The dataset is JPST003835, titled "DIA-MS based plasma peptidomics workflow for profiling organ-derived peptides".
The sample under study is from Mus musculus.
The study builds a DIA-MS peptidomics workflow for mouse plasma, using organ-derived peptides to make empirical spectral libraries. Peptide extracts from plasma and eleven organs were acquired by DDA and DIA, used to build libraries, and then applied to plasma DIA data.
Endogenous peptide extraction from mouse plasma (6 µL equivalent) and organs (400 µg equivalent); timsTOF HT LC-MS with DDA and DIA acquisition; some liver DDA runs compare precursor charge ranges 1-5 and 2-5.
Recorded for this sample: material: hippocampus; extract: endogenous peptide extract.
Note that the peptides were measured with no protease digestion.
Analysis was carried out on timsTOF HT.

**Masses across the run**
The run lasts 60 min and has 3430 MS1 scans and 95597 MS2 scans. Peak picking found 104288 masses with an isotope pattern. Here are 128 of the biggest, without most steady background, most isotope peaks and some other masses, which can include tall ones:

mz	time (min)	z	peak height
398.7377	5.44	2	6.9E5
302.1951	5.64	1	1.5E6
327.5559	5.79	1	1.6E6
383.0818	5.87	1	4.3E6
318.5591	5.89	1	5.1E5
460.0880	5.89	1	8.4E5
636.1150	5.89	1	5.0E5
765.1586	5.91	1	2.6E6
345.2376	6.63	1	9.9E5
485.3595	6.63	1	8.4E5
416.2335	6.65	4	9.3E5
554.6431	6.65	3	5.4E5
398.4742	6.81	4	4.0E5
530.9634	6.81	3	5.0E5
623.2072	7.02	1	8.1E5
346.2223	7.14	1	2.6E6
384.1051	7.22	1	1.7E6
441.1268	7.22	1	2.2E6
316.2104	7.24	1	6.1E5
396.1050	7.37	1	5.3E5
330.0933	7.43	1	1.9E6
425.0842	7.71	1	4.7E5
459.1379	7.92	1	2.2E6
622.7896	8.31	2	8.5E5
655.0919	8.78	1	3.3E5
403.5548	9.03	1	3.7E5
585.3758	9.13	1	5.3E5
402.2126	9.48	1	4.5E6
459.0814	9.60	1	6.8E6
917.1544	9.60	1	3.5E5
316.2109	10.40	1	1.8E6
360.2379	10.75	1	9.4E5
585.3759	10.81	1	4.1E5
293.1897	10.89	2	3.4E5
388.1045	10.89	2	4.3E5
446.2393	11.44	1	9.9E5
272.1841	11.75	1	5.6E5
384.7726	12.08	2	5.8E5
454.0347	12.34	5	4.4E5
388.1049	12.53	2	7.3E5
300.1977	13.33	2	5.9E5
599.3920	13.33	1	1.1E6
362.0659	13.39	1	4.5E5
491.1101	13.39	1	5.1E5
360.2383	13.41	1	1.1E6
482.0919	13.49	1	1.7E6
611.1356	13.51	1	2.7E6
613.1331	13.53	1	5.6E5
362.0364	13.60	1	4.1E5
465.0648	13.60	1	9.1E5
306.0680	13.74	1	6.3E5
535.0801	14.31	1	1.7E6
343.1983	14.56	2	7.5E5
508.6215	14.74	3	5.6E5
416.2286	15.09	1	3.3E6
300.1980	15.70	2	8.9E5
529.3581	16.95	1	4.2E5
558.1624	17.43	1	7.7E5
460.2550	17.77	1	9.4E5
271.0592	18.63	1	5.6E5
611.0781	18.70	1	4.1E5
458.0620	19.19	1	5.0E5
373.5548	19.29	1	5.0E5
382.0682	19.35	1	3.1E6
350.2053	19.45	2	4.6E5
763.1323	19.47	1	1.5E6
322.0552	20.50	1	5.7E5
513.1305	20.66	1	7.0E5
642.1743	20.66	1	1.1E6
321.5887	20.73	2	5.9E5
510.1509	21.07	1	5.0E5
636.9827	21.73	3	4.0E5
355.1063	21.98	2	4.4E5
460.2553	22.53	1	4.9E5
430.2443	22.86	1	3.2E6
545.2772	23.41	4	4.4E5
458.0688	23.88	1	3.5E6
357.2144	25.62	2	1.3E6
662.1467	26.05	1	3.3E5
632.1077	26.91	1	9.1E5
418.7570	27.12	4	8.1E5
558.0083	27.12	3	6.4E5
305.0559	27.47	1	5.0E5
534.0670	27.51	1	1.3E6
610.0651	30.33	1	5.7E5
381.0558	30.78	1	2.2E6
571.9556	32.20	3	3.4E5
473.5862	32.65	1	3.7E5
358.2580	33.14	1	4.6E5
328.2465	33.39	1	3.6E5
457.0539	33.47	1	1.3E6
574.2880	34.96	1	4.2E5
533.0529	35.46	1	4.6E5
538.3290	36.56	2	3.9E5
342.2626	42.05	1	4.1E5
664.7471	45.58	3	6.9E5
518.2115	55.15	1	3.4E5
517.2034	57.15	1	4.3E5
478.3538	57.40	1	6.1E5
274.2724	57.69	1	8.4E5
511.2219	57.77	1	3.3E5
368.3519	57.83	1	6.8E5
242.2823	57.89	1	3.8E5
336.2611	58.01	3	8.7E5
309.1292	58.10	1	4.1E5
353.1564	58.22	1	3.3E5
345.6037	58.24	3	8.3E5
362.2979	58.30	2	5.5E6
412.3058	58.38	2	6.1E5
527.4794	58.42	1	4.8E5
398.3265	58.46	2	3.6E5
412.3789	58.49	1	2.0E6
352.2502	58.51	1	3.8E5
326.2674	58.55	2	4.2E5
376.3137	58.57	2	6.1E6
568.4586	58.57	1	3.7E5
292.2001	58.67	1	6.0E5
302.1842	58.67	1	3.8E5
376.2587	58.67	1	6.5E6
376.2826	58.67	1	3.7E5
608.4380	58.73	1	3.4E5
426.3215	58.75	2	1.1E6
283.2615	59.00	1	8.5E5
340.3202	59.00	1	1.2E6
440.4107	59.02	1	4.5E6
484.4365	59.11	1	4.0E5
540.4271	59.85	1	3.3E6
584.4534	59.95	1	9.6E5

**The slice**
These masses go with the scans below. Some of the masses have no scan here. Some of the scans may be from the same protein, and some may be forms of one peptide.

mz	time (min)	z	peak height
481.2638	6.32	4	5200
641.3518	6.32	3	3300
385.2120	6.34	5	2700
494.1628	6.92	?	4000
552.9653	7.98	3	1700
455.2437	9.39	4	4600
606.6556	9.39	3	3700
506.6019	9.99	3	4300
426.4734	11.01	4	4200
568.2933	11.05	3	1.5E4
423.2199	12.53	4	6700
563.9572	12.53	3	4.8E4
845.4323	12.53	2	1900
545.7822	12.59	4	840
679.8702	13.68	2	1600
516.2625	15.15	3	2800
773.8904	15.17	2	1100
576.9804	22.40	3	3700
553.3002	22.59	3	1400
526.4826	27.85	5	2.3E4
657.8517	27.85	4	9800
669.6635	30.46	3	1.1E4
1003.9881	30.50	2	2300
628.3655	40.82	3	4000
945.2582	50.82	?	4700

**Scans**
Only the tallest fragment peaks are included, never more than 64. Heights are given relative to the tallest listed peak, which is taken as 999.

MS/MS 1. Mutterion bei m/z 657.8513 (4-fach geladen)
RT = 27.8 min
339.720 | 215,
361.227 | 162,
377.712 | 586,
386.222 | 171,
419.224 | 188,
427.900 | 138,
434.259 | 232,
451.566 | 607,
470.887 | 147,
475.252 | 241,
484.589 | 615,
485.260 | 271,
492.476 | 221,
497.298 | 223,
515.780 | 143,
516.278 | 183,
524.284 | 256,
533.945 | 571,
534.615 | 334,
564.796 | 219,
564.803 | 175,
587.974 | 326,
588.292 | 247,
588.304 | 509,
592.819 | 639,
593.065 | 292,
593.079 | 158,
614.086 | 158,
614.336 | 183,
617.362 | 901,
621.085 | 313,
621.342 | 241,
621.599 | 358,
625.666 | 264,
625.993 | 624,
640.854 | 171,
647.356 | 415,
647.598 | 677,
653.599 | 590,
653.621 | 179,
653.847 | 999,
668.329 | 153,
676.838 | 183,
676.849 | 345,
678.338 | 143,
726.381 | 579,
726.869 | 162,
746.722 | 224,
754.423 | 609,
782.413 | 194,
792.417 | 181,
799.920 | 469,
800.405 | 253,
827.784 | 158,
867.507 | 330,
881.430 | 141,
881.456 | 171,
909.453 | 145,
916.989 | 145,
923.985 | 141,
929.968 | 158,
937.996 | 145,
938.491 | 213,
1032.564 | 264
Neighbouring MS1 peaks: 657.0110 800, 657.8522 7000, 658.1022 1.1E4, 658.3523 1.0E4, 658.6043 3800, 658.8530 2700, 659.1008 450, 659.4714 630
Peaks accounted for:
617.362 y5+
754.423 y6+
377.712 y6++
867.507 y7+
434.259 y7++
515.780 y8++
676.849 b12++
451.566 b12+++
726.381 b13++
484.589 b13+++
799.920 b14++
881.456 b15++
587.974 b15+++
937.996 b16++
625.666 b16+++
827.784 b21+++
668.329 b12-NH3++
653.599 p-NH3++++
516.278 y8++ M+1
588.304 b15+++ M+1
653.847 p-NH3++++ M+1
938.491 b16++ M+1
Sequence: RRPPGREAYPGDVFYLHSRLLE (prob. 0.90)

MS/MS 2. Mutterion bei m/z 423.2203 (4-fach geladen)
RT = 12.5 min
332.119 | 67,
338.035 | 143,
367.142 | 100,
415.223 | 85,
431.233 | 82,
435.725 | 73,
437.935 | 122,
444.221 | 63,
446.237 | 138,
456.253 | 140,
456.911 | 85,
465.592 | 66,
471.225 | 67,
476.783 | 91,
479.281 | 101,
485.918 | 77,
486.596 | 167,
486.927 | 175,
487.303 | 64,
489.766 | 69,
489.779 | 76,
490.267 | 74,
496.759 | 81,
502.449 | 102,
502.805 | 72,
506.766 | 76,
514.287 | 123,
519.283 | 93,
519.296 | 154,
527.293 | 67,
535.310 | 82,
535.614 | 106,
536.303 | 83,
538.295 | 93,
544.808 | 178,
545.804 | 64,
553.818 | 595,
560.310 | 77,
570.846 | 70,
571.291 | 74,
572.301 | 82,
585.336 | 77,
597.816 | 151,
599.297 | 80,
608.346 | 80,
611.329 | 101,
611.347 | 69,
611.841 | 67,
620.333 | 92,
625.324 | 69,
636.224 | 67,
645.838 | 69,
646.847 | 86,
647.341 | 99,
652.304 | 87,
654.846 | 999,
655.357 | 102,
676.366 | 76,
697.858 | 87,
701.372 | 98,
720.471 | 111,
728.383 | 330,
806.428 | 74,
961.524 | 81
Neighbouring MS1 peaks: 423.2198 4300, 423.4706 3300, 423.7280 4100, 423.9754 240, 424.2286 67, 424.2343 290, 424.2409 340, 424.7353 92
Peaks accounted for:
519.283 y5+
620.333 y6+
489.766 y9++
553.818 y10++
611.329 y11++
654.846 y12++
728.383 y13++
485.918 y13+++
961.524 y9-NH3+
544.808 y10-H2O++
645.838 y12-H2O++
490.267 y9++ M+1
Sequence: SFFSDKRTTTTRVGS (prob. 0.99)

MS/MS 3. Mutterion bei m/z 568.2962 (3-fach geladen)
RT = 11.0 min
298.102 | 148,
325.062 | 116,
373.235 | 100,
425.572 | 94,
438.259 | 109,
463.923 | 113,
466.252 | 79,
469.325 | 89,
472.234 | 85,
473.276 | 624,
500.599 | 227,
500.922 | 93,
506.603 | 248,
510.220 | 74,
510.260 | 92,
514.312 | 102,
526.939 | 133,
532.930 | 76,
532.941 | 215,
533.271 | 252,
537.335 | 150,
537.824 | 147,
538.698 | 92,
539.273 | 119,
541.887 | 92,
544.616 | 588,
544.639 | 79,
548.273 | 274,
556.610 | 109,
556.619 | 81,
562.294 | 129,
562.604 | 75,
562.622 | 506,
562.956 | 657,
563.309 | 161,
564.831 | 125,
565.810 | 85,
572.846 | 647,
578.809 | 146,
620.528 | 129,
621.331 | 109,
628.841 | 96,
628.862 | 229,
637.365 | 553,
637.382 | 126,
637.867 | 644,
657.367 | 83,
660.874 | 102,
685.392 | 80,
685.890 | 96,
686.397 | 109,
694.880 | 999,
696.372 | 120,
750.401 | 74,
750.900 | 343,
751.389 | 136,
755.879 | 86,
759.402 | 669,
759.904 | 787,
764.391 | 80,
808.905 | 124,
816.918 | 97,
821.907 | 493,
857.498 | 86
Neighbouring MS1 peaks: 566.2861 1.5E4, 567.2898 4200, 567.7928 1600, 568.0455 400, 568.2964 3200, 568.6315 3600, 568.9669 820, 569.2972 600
Peaks accounted for:
373.235 y6++
473.276 y8++
572.846 y10++
637.365 y11++
694.880 y12++
759.402 y13++
506.603 y13+++
544.616 y14+++
514.312 y4-NH3+
857.498 y7-NH3+
628.862 y11-NH3++
750.401 y13-H2O++
298.102 b3-NH3+
755.879 b14-H2O++
562.294 p-H2O+++
562.622 p-NH3+++
562.956 p-NH3+++ M+1
637.867 y11++ M+1
759.904 y13++ M+1
Sequence: ANEDEAKAETIRSLR (prob. 0.99)

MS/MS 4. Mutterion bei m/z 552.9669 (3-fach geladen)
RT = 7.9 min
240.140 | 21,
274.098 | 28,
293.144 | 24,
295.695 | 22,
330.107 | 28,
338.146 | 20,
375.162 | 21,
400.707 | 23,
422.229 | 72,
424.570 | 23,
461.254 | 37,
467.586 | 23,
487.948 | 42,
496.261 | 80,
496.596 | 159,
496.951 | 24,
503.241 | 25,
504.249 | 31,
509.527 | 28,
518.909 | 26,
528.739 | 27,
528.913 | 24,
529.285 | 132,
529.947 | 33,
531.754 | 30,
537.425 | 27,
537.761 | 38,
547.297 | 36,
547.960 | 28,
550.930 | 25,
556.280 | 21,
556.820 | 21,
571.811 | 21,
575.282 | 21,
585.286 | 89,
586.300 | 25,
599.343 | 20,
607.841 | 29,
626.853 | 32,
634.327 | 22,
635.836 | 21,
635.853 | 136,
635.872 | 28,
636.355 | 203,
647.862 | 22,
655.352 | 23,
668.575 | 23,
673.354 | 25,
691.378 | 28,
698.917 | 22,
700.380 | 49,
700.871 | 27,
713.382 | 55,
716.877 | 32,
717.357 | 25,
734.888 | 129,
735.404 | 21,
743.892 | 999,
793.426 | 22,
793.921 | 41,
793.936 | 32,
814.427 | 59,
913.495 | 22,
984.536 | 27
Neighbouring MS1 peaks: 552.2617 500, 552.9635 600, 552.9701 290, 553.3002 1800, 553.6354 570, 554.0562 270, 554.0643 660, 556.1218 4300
Peaks accounted for:
422.229 y4+
585.286 y5+
293.144 y5++
713.382 y6+
814.427 y7+
913.495 y8+
984.536 y9+
556.820 y10++
635.853 y12++
700.380 y13++
743.892 y14++
496.261 y14+++
793.426 y15++
529.285 y15+++
673.354 b7+
626.853 y12-H2O++
691.378 y13-H2O++
734.888 y14-H2O++
655.352 b7-H2O+
547.297 p-NH3+++
636.355 y12++ M+1
793.921 y15++ M+1
Sequence: AVSEGTKAVTKYTSSK (prob. 0.99)

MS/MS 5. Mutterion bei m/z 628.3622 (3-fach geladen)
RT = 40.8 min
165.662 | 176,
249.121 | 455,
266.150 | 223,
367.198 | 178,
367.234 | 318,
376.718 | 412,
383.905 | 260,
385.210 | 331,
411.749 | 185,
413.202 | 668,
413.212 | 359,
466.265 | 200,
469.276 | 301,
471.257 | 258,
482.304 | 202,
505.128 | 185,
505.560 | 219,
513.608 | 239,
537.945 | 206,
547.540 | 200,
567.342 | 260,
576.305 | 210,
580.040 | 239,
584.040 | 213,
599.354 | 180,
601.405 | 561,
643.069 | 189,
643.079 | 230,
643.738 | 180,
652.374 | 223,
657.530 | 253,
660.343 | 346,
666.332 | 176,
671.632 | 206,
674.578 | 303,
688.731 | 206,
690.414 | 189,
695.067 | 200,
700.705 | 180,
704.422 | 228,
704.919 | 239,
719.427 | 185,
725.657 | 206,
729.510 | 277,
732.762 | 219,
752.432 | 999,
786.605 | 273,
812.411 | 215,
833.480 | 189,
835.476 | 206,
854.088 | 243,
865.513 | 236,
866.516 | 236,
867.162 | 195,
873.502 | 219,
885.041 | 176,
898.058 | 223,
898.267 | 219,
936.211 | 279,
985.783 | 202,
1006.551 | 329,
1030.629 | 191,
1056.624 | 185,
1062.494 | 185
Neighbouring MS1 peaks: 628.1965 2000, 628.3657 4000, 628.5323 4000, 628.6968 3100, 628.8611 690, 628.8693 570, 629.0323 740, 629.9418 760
Peaks accounted for: no ion series assigned
Sequence: unidentified

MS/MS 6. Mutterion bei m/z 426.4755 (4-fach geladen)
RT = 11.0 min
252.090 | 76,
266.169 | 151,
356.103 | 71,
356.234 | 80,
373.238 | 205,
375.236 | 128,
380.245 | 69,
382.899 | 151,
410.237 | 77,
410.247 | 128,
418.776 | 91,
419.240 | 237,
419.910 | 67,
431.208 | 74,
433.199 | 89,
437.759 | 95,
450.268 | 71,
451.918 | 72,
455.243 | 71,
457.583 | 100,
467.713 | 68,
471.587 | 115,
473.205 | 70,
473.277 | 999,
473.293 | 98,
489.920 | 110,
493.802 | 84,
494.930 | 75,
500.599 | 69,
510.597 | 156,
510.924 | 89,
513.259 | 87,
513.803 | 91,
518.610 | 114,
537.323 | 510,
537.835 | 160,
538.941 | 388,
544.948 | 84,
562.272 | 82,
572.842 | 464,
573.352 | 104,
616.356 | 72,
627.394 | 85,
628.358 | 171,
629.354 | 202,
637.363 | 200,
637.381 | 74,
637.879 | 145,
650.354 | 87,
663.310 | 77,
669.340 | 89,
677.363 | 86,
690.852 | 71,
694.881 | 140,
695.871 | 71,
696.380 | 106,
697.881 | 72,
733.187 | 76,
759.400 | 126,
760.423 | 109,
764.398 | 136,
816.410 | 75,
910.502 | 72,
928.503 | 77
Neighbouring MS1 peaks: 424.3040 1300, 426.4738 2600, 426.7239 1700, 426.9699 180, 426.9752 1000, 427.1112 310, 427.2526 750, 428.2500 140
The same neutral mass as scan 3, in a different charge state and at about the same time. The peaks in common include that scan's y6++, y8++, y10++, y11++, y12++ and y13++.
Peaks accounted for:
375.236 y3+
266.169 y4++
373.238 y6++
437.759 y7++
473.277 y8++
537.323 y9++
572.842 y10++
637.363 y11++
694.881 y12++
759.400 y13++
816.410 y14++
627.394 y5-NH3+
628.358 y11-H2O++
Sequence: ANEDEAKAETIRSLR (prob. 0.99)

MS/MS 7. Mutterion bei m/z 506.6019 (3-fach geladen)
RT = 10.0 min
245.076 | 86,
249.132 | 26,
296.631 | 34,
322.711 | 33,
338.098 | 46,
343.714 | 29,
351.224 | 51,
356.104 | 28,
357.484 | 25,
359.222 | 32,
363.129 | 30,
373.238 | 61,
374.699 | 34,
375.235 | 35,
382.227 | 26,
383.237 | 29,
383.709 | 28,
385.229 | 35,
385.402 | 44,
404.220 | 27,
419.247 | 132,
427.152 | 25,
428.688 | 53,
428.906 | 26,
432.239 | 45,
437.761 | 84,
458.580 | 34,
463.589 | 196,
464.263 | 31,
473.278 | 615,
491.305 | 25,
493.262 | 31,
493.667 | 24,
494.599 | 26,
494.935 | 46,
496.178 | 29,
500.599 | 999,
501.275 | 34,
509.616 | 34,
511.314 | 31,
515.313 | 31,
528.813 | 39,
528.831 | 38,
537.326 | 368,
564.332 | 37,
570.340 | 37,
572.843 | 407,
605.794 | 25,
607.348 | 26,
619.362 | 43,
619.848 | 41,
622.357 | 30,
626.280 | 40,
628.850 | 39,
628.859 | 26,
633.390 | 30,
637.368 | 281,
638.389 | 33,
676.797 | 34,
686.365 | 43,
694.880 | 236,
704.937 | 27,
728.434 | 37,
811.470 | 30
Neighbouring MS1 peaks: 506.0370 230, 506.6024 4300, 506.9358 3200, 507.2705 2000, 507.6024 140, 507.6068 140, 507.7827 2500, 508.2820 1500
Against scan 3, the neutral mass is about 185.08 Da lighter. Recurring here: scan 3's y6++, y8++, y10++, y11++ and y12++.
Peaks accounted for:
375.235 y3+
322.711 y5++
373.238 y6++
437.761 y7++
473.278 y8++
537.326 y9++
572.843 y10++
637.368 y11++
694.880 y12++
463.589 y12+++
245.076 b2+
728.434 y6-NH3+
528.813 y9-NH3++
564.332 y10-NH3++
628.850 y11-NH3++
686.365 y12-NH3++
427.152 b4-H2O+
626.280 b6-H2O+
428.688 b8-H2O++
500.599 p-H2O+++
Sequence: EDEAKAETIRSLR (prob. 0.99)

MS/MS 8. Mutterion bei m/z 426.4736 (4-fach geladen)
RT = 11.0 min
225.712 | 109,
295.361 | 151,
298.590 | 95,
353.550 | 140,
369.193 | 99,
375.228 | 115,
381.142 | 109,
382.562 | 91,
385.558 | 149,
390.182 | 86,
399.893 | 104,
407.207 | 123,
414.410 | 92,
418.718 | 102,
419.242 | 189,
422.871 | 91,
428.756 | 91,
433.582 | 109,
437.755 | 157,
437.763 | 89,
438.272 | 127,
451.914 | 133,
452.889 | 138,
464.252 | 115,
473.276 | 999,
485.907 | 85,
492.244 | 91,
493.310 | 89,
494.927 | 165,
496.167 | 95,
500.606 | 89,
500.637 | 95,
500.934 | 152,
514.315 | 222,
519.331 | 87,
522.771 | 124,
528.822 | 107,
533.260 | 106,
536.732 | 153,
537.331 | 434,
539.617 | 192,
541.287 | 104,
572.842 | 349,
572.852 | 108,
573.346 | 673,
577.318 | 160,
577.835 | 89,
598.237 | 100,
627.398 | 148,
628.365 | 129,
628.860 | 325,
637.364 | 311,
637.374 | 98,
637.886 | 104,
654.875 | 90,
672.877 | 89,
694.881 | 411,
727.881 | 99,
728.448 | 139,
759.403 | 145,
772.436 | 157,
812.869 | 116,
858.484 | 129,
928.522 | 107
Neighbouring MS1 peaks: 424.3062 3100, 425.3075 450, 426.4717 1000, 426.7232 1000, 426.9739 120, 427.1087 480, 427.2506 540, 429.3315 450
Same neutral mass as scan 3, in a different charge state and at about the same time. The peaks in common include scan 3's y8++, y10++, y11++, y12++ and y13++.
Peaks accounted for:
375.228 y3+
437.755 y7++
473.276 y8++
537.331 y9++
572.842 y10++
637.364 y11++
694.881 y12++
759.403 y13++
514.315 y4-NH3+
627.398 y5-NH3+
728.448 y6-NH3+
428.756 y7-H2O++
928.522 y8-NH3+
628.365 y11-H2O++
628.860 y11-NH3++
Sequence: ANEDEAKAETIRSLR (prob. 0.99)

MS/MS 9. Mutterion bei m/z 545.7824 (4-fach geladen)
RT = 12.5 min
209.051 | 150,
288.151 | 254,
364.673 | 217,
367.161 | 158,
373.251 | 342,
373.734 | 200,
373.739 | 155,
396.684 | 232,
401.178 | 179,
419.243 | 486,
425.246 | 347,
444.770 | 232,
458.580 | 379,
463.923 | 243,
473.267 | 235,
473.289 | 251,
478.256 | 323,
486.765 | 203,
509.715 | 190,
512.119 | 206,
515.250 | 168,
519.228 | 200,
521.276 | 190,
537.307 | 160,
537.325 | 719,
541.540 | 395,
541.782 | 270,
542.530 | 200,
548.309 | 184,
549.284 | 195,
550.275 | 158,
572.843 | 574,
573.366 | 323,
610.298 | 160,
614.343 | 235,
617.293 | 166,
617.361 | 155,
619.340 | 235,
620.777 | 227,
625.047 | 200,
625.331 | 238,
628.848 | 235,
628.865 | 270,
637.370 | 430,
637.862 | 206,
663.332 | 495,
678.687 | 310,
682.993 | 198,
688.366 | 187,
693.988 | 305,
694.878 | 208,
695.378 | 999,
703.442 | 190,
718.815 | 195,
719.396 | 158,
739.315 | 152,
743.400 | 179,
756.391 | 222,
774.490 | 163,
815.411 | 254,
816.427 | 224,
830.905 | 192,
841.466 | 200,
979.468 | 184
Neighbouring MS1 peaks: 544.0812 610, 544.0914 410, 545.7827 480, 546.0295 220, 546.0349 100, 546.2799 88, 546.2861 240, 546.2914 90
Compared with scan 6, the neutral mass is about 477.23 Da heavier. Recurring here: scan 6's y9++, y10++, y11++, y12++ and y14++.
Peaks accounted for:
537.325 y9++
572.843 y10++
637.370 y11++
425.246 y11+++
694.878 y12++
816.427 y14++
549.284 b5+
663.332 b6+
396.684 b7++
628.848 y11-NH3++
509.715 b9-H2O++
Sequence: FRSSANEDEAKAETIRSLR (prob. 0.90)

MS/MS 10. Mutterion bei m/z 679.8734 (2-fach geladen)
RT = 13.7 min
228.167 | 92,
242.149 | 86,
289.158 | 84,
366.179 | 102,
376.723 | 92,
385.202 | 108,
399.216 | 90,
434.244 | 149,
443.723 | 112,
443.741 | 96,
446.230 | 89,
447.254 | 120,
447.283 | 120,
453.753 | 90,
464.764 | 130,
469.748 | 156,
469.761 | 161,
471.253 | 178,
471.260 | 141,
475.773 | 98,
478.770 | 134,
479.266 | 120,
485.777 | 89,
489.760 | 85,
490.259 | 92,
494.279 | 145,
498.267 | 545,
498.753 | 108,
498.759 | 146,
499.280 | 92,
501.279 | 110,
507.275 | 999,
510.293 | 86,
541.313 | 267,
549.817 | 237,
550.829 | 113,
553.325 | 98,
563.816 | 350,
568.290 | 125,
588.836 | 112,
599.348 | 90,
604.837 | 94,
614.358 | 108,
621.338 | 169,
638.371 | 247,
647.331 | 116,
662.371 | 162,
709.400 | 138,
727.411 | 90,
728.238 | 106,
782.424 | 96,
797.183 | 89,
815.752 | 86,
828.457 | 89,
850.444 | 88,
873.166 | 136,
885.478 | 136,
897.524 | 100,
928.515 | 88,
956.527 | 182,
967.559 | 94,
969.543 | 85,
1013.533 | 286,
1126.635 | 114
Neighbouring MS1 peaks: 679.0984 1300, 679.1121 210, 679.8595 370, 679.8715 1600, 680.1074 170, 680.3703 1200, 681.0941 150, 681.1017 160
Peaks accounted for:
727.411 b7+
885.478 b9+
956.527 b10+
478.770 b10++
1013.533 b11+
507.275 b11++
1126.635 b12+
563.816 b12++
385.202 y4-H2O+
638.371 b6-H2O+
709.400 b7-H2O+
434.244 b9-H2O++
469.761 b10-H2O++
498.267 b11-H2O++
498.759 b11-NH3++
604.837 b13-NH3++
242.149 int. AGL
Sequence: QAVKQTAASAGLVD (prob. 0.50); else other (prob. 0.50)

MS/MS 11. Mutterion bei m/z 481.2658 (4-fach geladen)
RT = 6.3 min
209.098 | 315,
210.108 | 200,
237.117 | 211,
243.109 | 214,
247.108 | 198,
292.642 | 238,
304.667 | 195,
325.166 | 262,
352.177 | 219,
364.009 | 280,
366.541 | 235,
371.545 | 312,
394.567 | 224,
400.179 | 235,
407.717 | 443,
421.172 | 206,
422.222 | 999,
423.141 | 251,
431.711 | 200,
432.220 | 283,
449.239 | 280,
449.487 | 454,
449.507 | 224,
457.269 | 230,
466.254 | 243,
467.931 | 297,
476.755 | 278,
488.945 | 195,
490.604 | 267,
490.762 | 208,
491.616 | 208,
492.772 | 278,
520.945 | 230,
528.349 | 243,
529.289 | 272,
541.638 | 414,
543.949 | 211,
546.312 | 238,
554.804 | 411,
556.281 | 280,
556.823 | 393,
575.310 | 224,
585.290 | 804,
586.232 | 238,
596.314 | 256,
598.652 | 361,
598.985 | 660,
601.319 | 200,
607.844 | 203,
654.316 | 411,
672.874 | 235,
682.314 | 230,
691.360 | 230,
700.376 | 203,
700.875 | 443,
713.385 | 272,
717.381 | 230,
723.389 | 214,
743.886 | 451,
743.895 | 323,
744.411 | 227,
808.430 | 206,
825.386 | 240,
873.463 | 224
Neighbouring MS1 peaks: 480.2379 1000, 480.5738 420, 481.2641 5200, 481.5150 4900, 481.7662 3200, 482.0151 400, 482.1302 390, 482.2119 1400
Compared with scan 4, the neutral mass is about 265.16 Da heavier. The peaks in common include that scan's y4+, y5+, y6+, y10++, y13++, y14++ and y15+++.
Peaks accounted for:
422.222 y4+
585.290 y5+
713.385 y6+
407.717 y7++
492.772 y9++
556.823 y10++
371.545 y10+++
700.376 y13++
743.895 y14++
529.289 y15+++
598.652 y17+++
449.239 y17++++
554.804 b11++
691.360 b7-H2O+
476.755 p-H2O++++
449.487 y17++++ M+1
598.985 y17+++ M+1
Sequence: KHAVSEGTKAVTKYTSSK (prob. 0.99)

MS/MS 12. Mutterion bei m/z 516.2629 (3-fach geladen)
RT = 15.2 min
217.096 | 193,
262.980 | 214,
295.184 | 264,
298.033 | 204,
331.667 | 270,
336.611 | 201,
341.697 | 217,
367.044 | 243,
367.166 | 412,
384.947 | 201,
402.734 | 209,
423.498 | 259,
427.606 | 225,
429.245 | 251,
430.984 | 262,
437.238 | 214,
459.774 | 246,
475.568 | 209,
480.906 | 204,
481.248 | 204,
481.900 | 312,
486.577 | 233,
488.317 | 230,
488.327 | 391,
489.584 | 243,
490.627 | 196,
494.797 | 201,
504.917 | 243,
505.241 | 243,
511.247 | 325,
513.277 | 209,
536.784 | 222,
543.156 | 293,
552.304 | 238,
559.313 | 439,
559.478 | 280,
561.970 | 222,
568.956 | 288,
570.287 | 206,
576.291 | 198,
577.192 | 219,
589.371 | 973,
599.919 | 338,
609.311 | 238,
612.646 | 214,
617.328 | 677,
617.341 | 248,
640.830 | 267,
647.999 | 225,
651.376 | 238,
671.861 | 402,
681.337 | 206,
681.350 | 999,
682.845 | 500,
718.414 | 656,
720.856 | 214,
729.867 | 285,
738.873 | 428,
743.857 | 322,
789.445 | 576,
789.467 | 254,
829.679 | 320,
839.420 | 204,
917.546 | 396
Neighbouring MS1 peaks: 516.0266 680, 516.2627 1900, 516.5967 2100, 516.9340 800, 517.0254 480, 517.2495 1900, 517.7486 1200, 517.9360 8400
Against scan 8, the neutral mass is about 156.10 Da lighter. Shifted by that mass, divided by the ion's charge: scan 8's y10++ to 494.797 (y9++ here), y11++ to 559.313 (y10++ here), y13++ to 681.350 (y12++ here).
Peaks accounted for:
488.317 y4+
589.371 y5+
295.184 y5++
718.414 y6+
789.445 y7+
917.546 y8+
494.797 y9++
559.313 y10++
681.350 y12++
729.867 y13-NH3++
Sequence: ANEDEAKAETIRSL (prob. 0.99)

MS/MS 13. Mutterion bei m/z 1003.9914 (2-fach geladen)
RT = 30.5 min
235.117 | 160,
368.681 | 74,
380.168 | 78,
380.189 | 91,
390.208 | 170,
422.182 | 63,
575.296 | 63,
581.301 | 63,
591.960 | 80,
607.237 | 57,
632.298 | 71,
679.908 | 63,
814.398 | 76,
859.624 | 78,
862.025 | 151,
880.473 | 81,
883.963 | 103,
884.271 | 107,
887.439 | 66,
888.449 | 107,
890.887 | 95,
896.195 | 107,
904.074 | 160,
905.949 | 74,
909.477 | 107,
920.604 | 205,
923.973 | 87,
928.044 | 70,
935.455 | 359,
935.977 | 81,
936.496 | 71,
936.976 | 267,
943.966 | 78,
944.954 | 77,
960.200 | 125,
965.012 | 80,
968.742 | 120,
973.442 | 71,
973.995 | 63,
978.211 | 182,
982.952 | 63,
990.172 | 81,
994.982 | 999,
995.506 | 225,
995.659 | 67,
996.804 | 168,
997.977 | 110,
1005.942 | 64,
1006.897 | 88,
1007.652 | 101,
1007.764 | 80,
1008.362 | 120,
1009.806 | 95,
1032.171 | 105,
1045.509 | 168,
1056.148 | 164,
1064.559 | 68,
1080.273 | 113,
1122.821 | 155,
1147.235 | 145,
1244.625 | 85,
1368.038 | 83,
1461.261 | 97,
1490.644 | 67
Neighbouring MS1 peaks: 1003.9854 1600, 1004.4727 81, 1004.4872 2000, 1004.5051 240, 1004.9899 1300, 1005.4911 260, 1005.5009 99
Peaks accounted for:
390.208 y3+
880.473 y7+
935.455 y16++
235.117 b2+
887.439 b15++
380.168 b3-H2O+
994.982 p-H2O++
Sequence: HPYNFPEGNALTYIRNT (prob. 0.90)

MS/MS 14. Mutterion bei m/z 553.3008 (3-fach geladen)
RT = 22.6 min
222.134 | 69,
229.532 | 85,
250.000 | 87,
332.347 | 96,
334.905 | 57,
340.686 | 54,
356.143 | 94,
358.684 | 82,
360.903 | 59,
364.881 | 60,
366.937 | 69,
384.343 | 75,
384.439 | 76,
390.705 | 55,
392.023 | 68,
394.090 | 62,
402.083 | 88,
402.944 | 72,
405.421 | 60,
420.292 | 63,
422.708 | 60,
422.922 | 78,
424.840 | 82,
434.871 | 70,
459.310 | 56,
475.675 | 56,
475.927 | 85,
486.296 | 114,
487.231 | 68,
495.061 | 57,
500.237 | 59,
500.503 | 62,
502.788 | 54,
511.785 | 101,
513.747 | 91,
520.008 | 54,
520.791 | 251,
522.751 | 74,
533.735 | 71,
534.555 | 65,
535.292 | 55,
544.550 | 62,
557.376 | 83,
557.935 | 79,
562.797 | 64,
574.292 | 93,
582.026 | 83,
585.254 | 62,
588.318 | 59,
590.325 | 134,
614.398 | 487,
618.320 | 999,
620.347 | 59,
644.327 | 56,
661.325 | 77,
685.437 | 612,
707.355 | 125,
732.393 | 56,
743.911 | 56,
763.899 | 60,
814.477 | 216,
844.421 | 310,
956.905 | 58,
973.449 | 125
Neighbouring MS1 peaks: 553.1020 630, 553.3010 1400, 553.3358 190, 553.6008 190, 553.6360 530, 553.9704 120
Peaks accounted for:
557.376 y5+
614.398 y6+
685.437 y7+
814.477 y8+
520.791 y10++
618.320 b6+
844.421 b8+
422.708 b8++
973.449 b9+
487.231 b9++
522.751 b10++
707.355 b14++
763.899 b15++
511.785 y10-H2O++
562.797 y11-NH3++
500.237 b5-NH3+
513.747 b10-H2O++
590.325 a6+
356.143 int. PEE
Sequence: ATRTSTPEEAGVRGLL (prob. 0.90)

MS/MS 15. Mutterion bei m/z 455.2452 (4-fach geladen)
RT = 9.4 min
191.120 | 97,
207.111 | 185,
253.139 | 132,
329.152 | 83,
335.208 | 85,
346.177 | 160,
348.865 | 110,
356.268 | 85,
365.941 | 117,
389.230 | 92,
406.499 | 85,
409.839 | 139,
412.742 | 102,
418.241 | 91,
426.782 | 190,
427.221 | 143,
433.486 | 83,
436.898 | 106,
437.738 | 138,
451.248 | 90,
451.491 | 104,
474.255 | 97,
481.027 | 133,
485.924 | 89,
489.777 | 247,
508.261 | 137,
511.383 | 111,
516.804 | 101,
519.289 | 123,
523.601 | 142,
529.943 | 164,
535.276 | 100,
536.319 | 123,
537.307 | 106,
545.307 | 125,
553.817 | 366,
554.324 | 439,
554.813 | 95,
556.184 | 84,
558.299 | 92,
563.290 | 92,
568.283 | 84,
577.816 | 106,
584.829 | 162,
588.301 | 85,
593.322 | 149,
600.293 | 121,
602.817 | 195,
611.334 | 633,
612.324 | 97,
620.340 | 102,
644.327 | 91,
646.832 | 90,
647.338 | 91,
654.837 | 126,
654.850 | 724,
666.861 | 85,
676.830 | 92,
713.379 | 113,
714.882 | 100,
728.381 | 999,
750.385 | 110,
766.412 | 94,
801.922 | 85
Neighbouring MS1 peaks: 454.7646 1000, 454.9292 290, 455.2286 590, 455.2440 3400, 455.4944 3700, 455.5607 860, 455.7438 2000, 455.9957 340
Against scan 2, this peptide measures about 128.10 Da heavier. Recurring here: that scan's y5+, y6+, y9++, y10++, y11++, y12++, y13++ and y13+++.
Peaks accounted for:
418.241 y4+
519.289 y5+
620.340 y6+
489.777 y9++
553.817 y10++
611.334 y11++
654.850 y12++
436.898 y12+++
728.381 y13++
485.924 y13+++
801.922 y14++
545.307 y10-NH3++
602.817 y11-NH3++
346.177 b3-NH3+
335.208 a3+
Sequence: KSFFSDKRTTTTRVGS (prob. 0.99)

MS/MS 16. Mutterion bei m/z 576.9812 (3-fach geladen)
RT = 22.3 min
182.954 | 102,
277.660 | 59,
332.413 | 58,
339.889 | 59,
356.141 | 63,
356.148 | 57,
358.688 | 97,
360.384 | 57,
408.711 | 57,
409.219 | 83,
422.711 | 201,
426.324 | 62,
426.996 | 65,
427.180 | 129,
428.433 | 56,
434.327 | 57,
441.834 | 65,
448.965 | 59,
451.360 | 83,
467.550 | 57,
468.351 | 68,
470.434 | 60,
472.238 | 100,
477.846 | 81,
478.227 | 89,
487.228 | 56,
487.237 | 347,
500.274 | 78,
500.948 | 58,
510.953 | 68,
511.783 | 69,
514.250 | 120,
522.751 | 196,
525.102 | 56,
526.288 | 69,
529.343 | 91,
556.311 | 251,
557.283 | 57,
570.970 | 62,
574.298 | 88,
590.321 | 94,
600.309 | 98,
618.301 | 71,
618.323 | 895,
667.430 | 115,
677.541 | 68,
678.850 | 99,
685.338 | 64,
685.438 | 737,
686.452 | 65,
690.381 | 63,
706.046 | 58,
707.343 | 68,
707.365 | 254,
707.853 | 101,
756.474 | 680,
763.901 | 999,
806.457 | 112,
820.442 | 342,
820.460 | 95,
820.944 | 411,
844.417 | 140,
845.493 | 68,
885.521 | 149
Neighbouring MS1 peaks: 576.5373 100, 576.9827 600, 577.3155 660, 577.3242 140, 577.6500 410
Compared with scan 14, this peptide measures about 71.04 Da heavier. Shared peaks include that scan's b6+, b8+, b8++, b9++, b10++, b14++ and b15++. Moved by the same mass, divided by the ion's charge: that scan's y6+ to 685.438 (y7+ here), y7+ to 756.474 (y8+ here), y8+ to 885.521 (y9+ here), y10++ to 556.311 (y11++ here).
Peaks accounted for:
529.343 y5+
685.438 y7+
756.474 y8+
885.521 y9+
556.311 y11++
618.323 b6+
844.417 b8+
422.711 b8++
487.237 b9++
522.751 b10++
678.850 b13++
707.365 b14++
763.901 b15++
820.442 b16++
820.944 y16-NH3++
600.309 b6-H2O+
478.227 b9-H2O++
570.970 p-H2O+++
356.148 int. PEE
427.180 int. PEEA
Sequence: ATRTSTPEEAGVRGLLA (prob. 0.99)

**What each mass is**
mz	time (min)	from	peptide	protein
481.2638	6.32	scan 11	KHAVSEGTKAVTKYTSSK	H2bc4 (or a close relative)
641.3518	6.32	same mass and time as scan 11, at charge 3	KHAVSEGTKAVTKYTSSK	H2bc4 (or a close relative)
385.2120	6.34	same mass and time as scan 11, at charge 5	KHAVSEGTKAVTKYTSSK	H2bc4 (or a close relative)
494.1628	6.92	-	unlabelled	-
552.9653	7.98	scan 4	AVSEGTKAVTKYTSSK	H2bc4 (or a close relative)
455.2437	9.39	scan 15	KSFFSDKRTTTTRVGS	Tmed7
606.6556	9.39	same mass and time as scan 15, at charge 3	KSFFSDKRTTTTRVGS	Tmed7
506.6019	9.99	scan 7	EDEAKAETIRSLR	Syn2
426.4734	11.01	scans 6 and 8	ANEDEAKAETIRSLR	Syn2
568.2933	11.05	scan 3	ANEDEAKAETIRSLR	Syn2
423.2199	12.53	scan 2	SFFSDKRTTTTRVGS	Tmed7
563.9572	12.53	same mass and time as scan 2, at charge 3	SFFSDKRTTTTRVGS	Tmed7
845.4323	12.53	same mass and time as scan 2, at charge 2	SFFSDKRTTTTRVGS	Tmed7
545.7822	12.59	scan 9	FRSSANEDEAKAETIRSLR	Syn2
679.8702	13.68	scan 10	QAVKQTAASAGLVD (only a guess)	Syn2, if the peptide is right
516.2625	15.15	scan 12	ANEDEAKAETIRSL	Syn2
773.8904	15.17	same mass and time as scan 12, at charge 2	ANEDEAKAETIRSL	Syn2
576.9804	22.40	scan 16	ATRTSTPEEAGVRGLLA	C2cd2l
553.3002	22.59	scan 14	ATRTSTPEEAGVRGLL	C2cd2l
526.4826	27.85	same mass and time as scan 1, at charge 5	RRPPGREAYPGDVFYLHSRLLE	Atp5f1a
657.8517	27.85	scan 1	RRPPGREAYPGDVFYLHSRLLE	Atp5f1a
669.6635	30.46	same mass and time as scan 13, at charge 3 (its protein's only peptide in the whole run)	HPYNFPEGNALTYIRNT	Galnt16 (rests on one peptide)
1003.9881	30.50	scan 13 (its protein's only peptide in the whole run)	HPYNFPEGNALTYIRNT	Galnt16 (rests on one peptide)
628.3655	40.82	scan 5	unlabelled	-
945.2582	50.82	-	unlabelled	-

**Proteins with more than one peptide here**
- Scans 2 and 15: 2 peptides of Transmembrane emp24 domain-containing protein 7 (Tmed7, D3YZZ5). These scans cover residues 209-224 of its 224 residues.
- Scans 3, 6, 7, 8, 9 and 12: 4 peptides of Synapsin-2 (Syn2, Q64332). These scans cover residues 559-577 of its 586 residues. Scan 10 may belong here too.
- Scans 4 and 11: 2 peptides of Histone H2B type 1-C/E/G (H2bc4, Q6ZWY9). These scans cover residues 109-126 of its 126 residues. Each could also come from a close relative.
- Scans 14 and 16: 2 peptides of Phospholipid transfer protein C2CD2L (C2cd2l, Q80X80). These scans cover residues 74-90 of its 706 residues.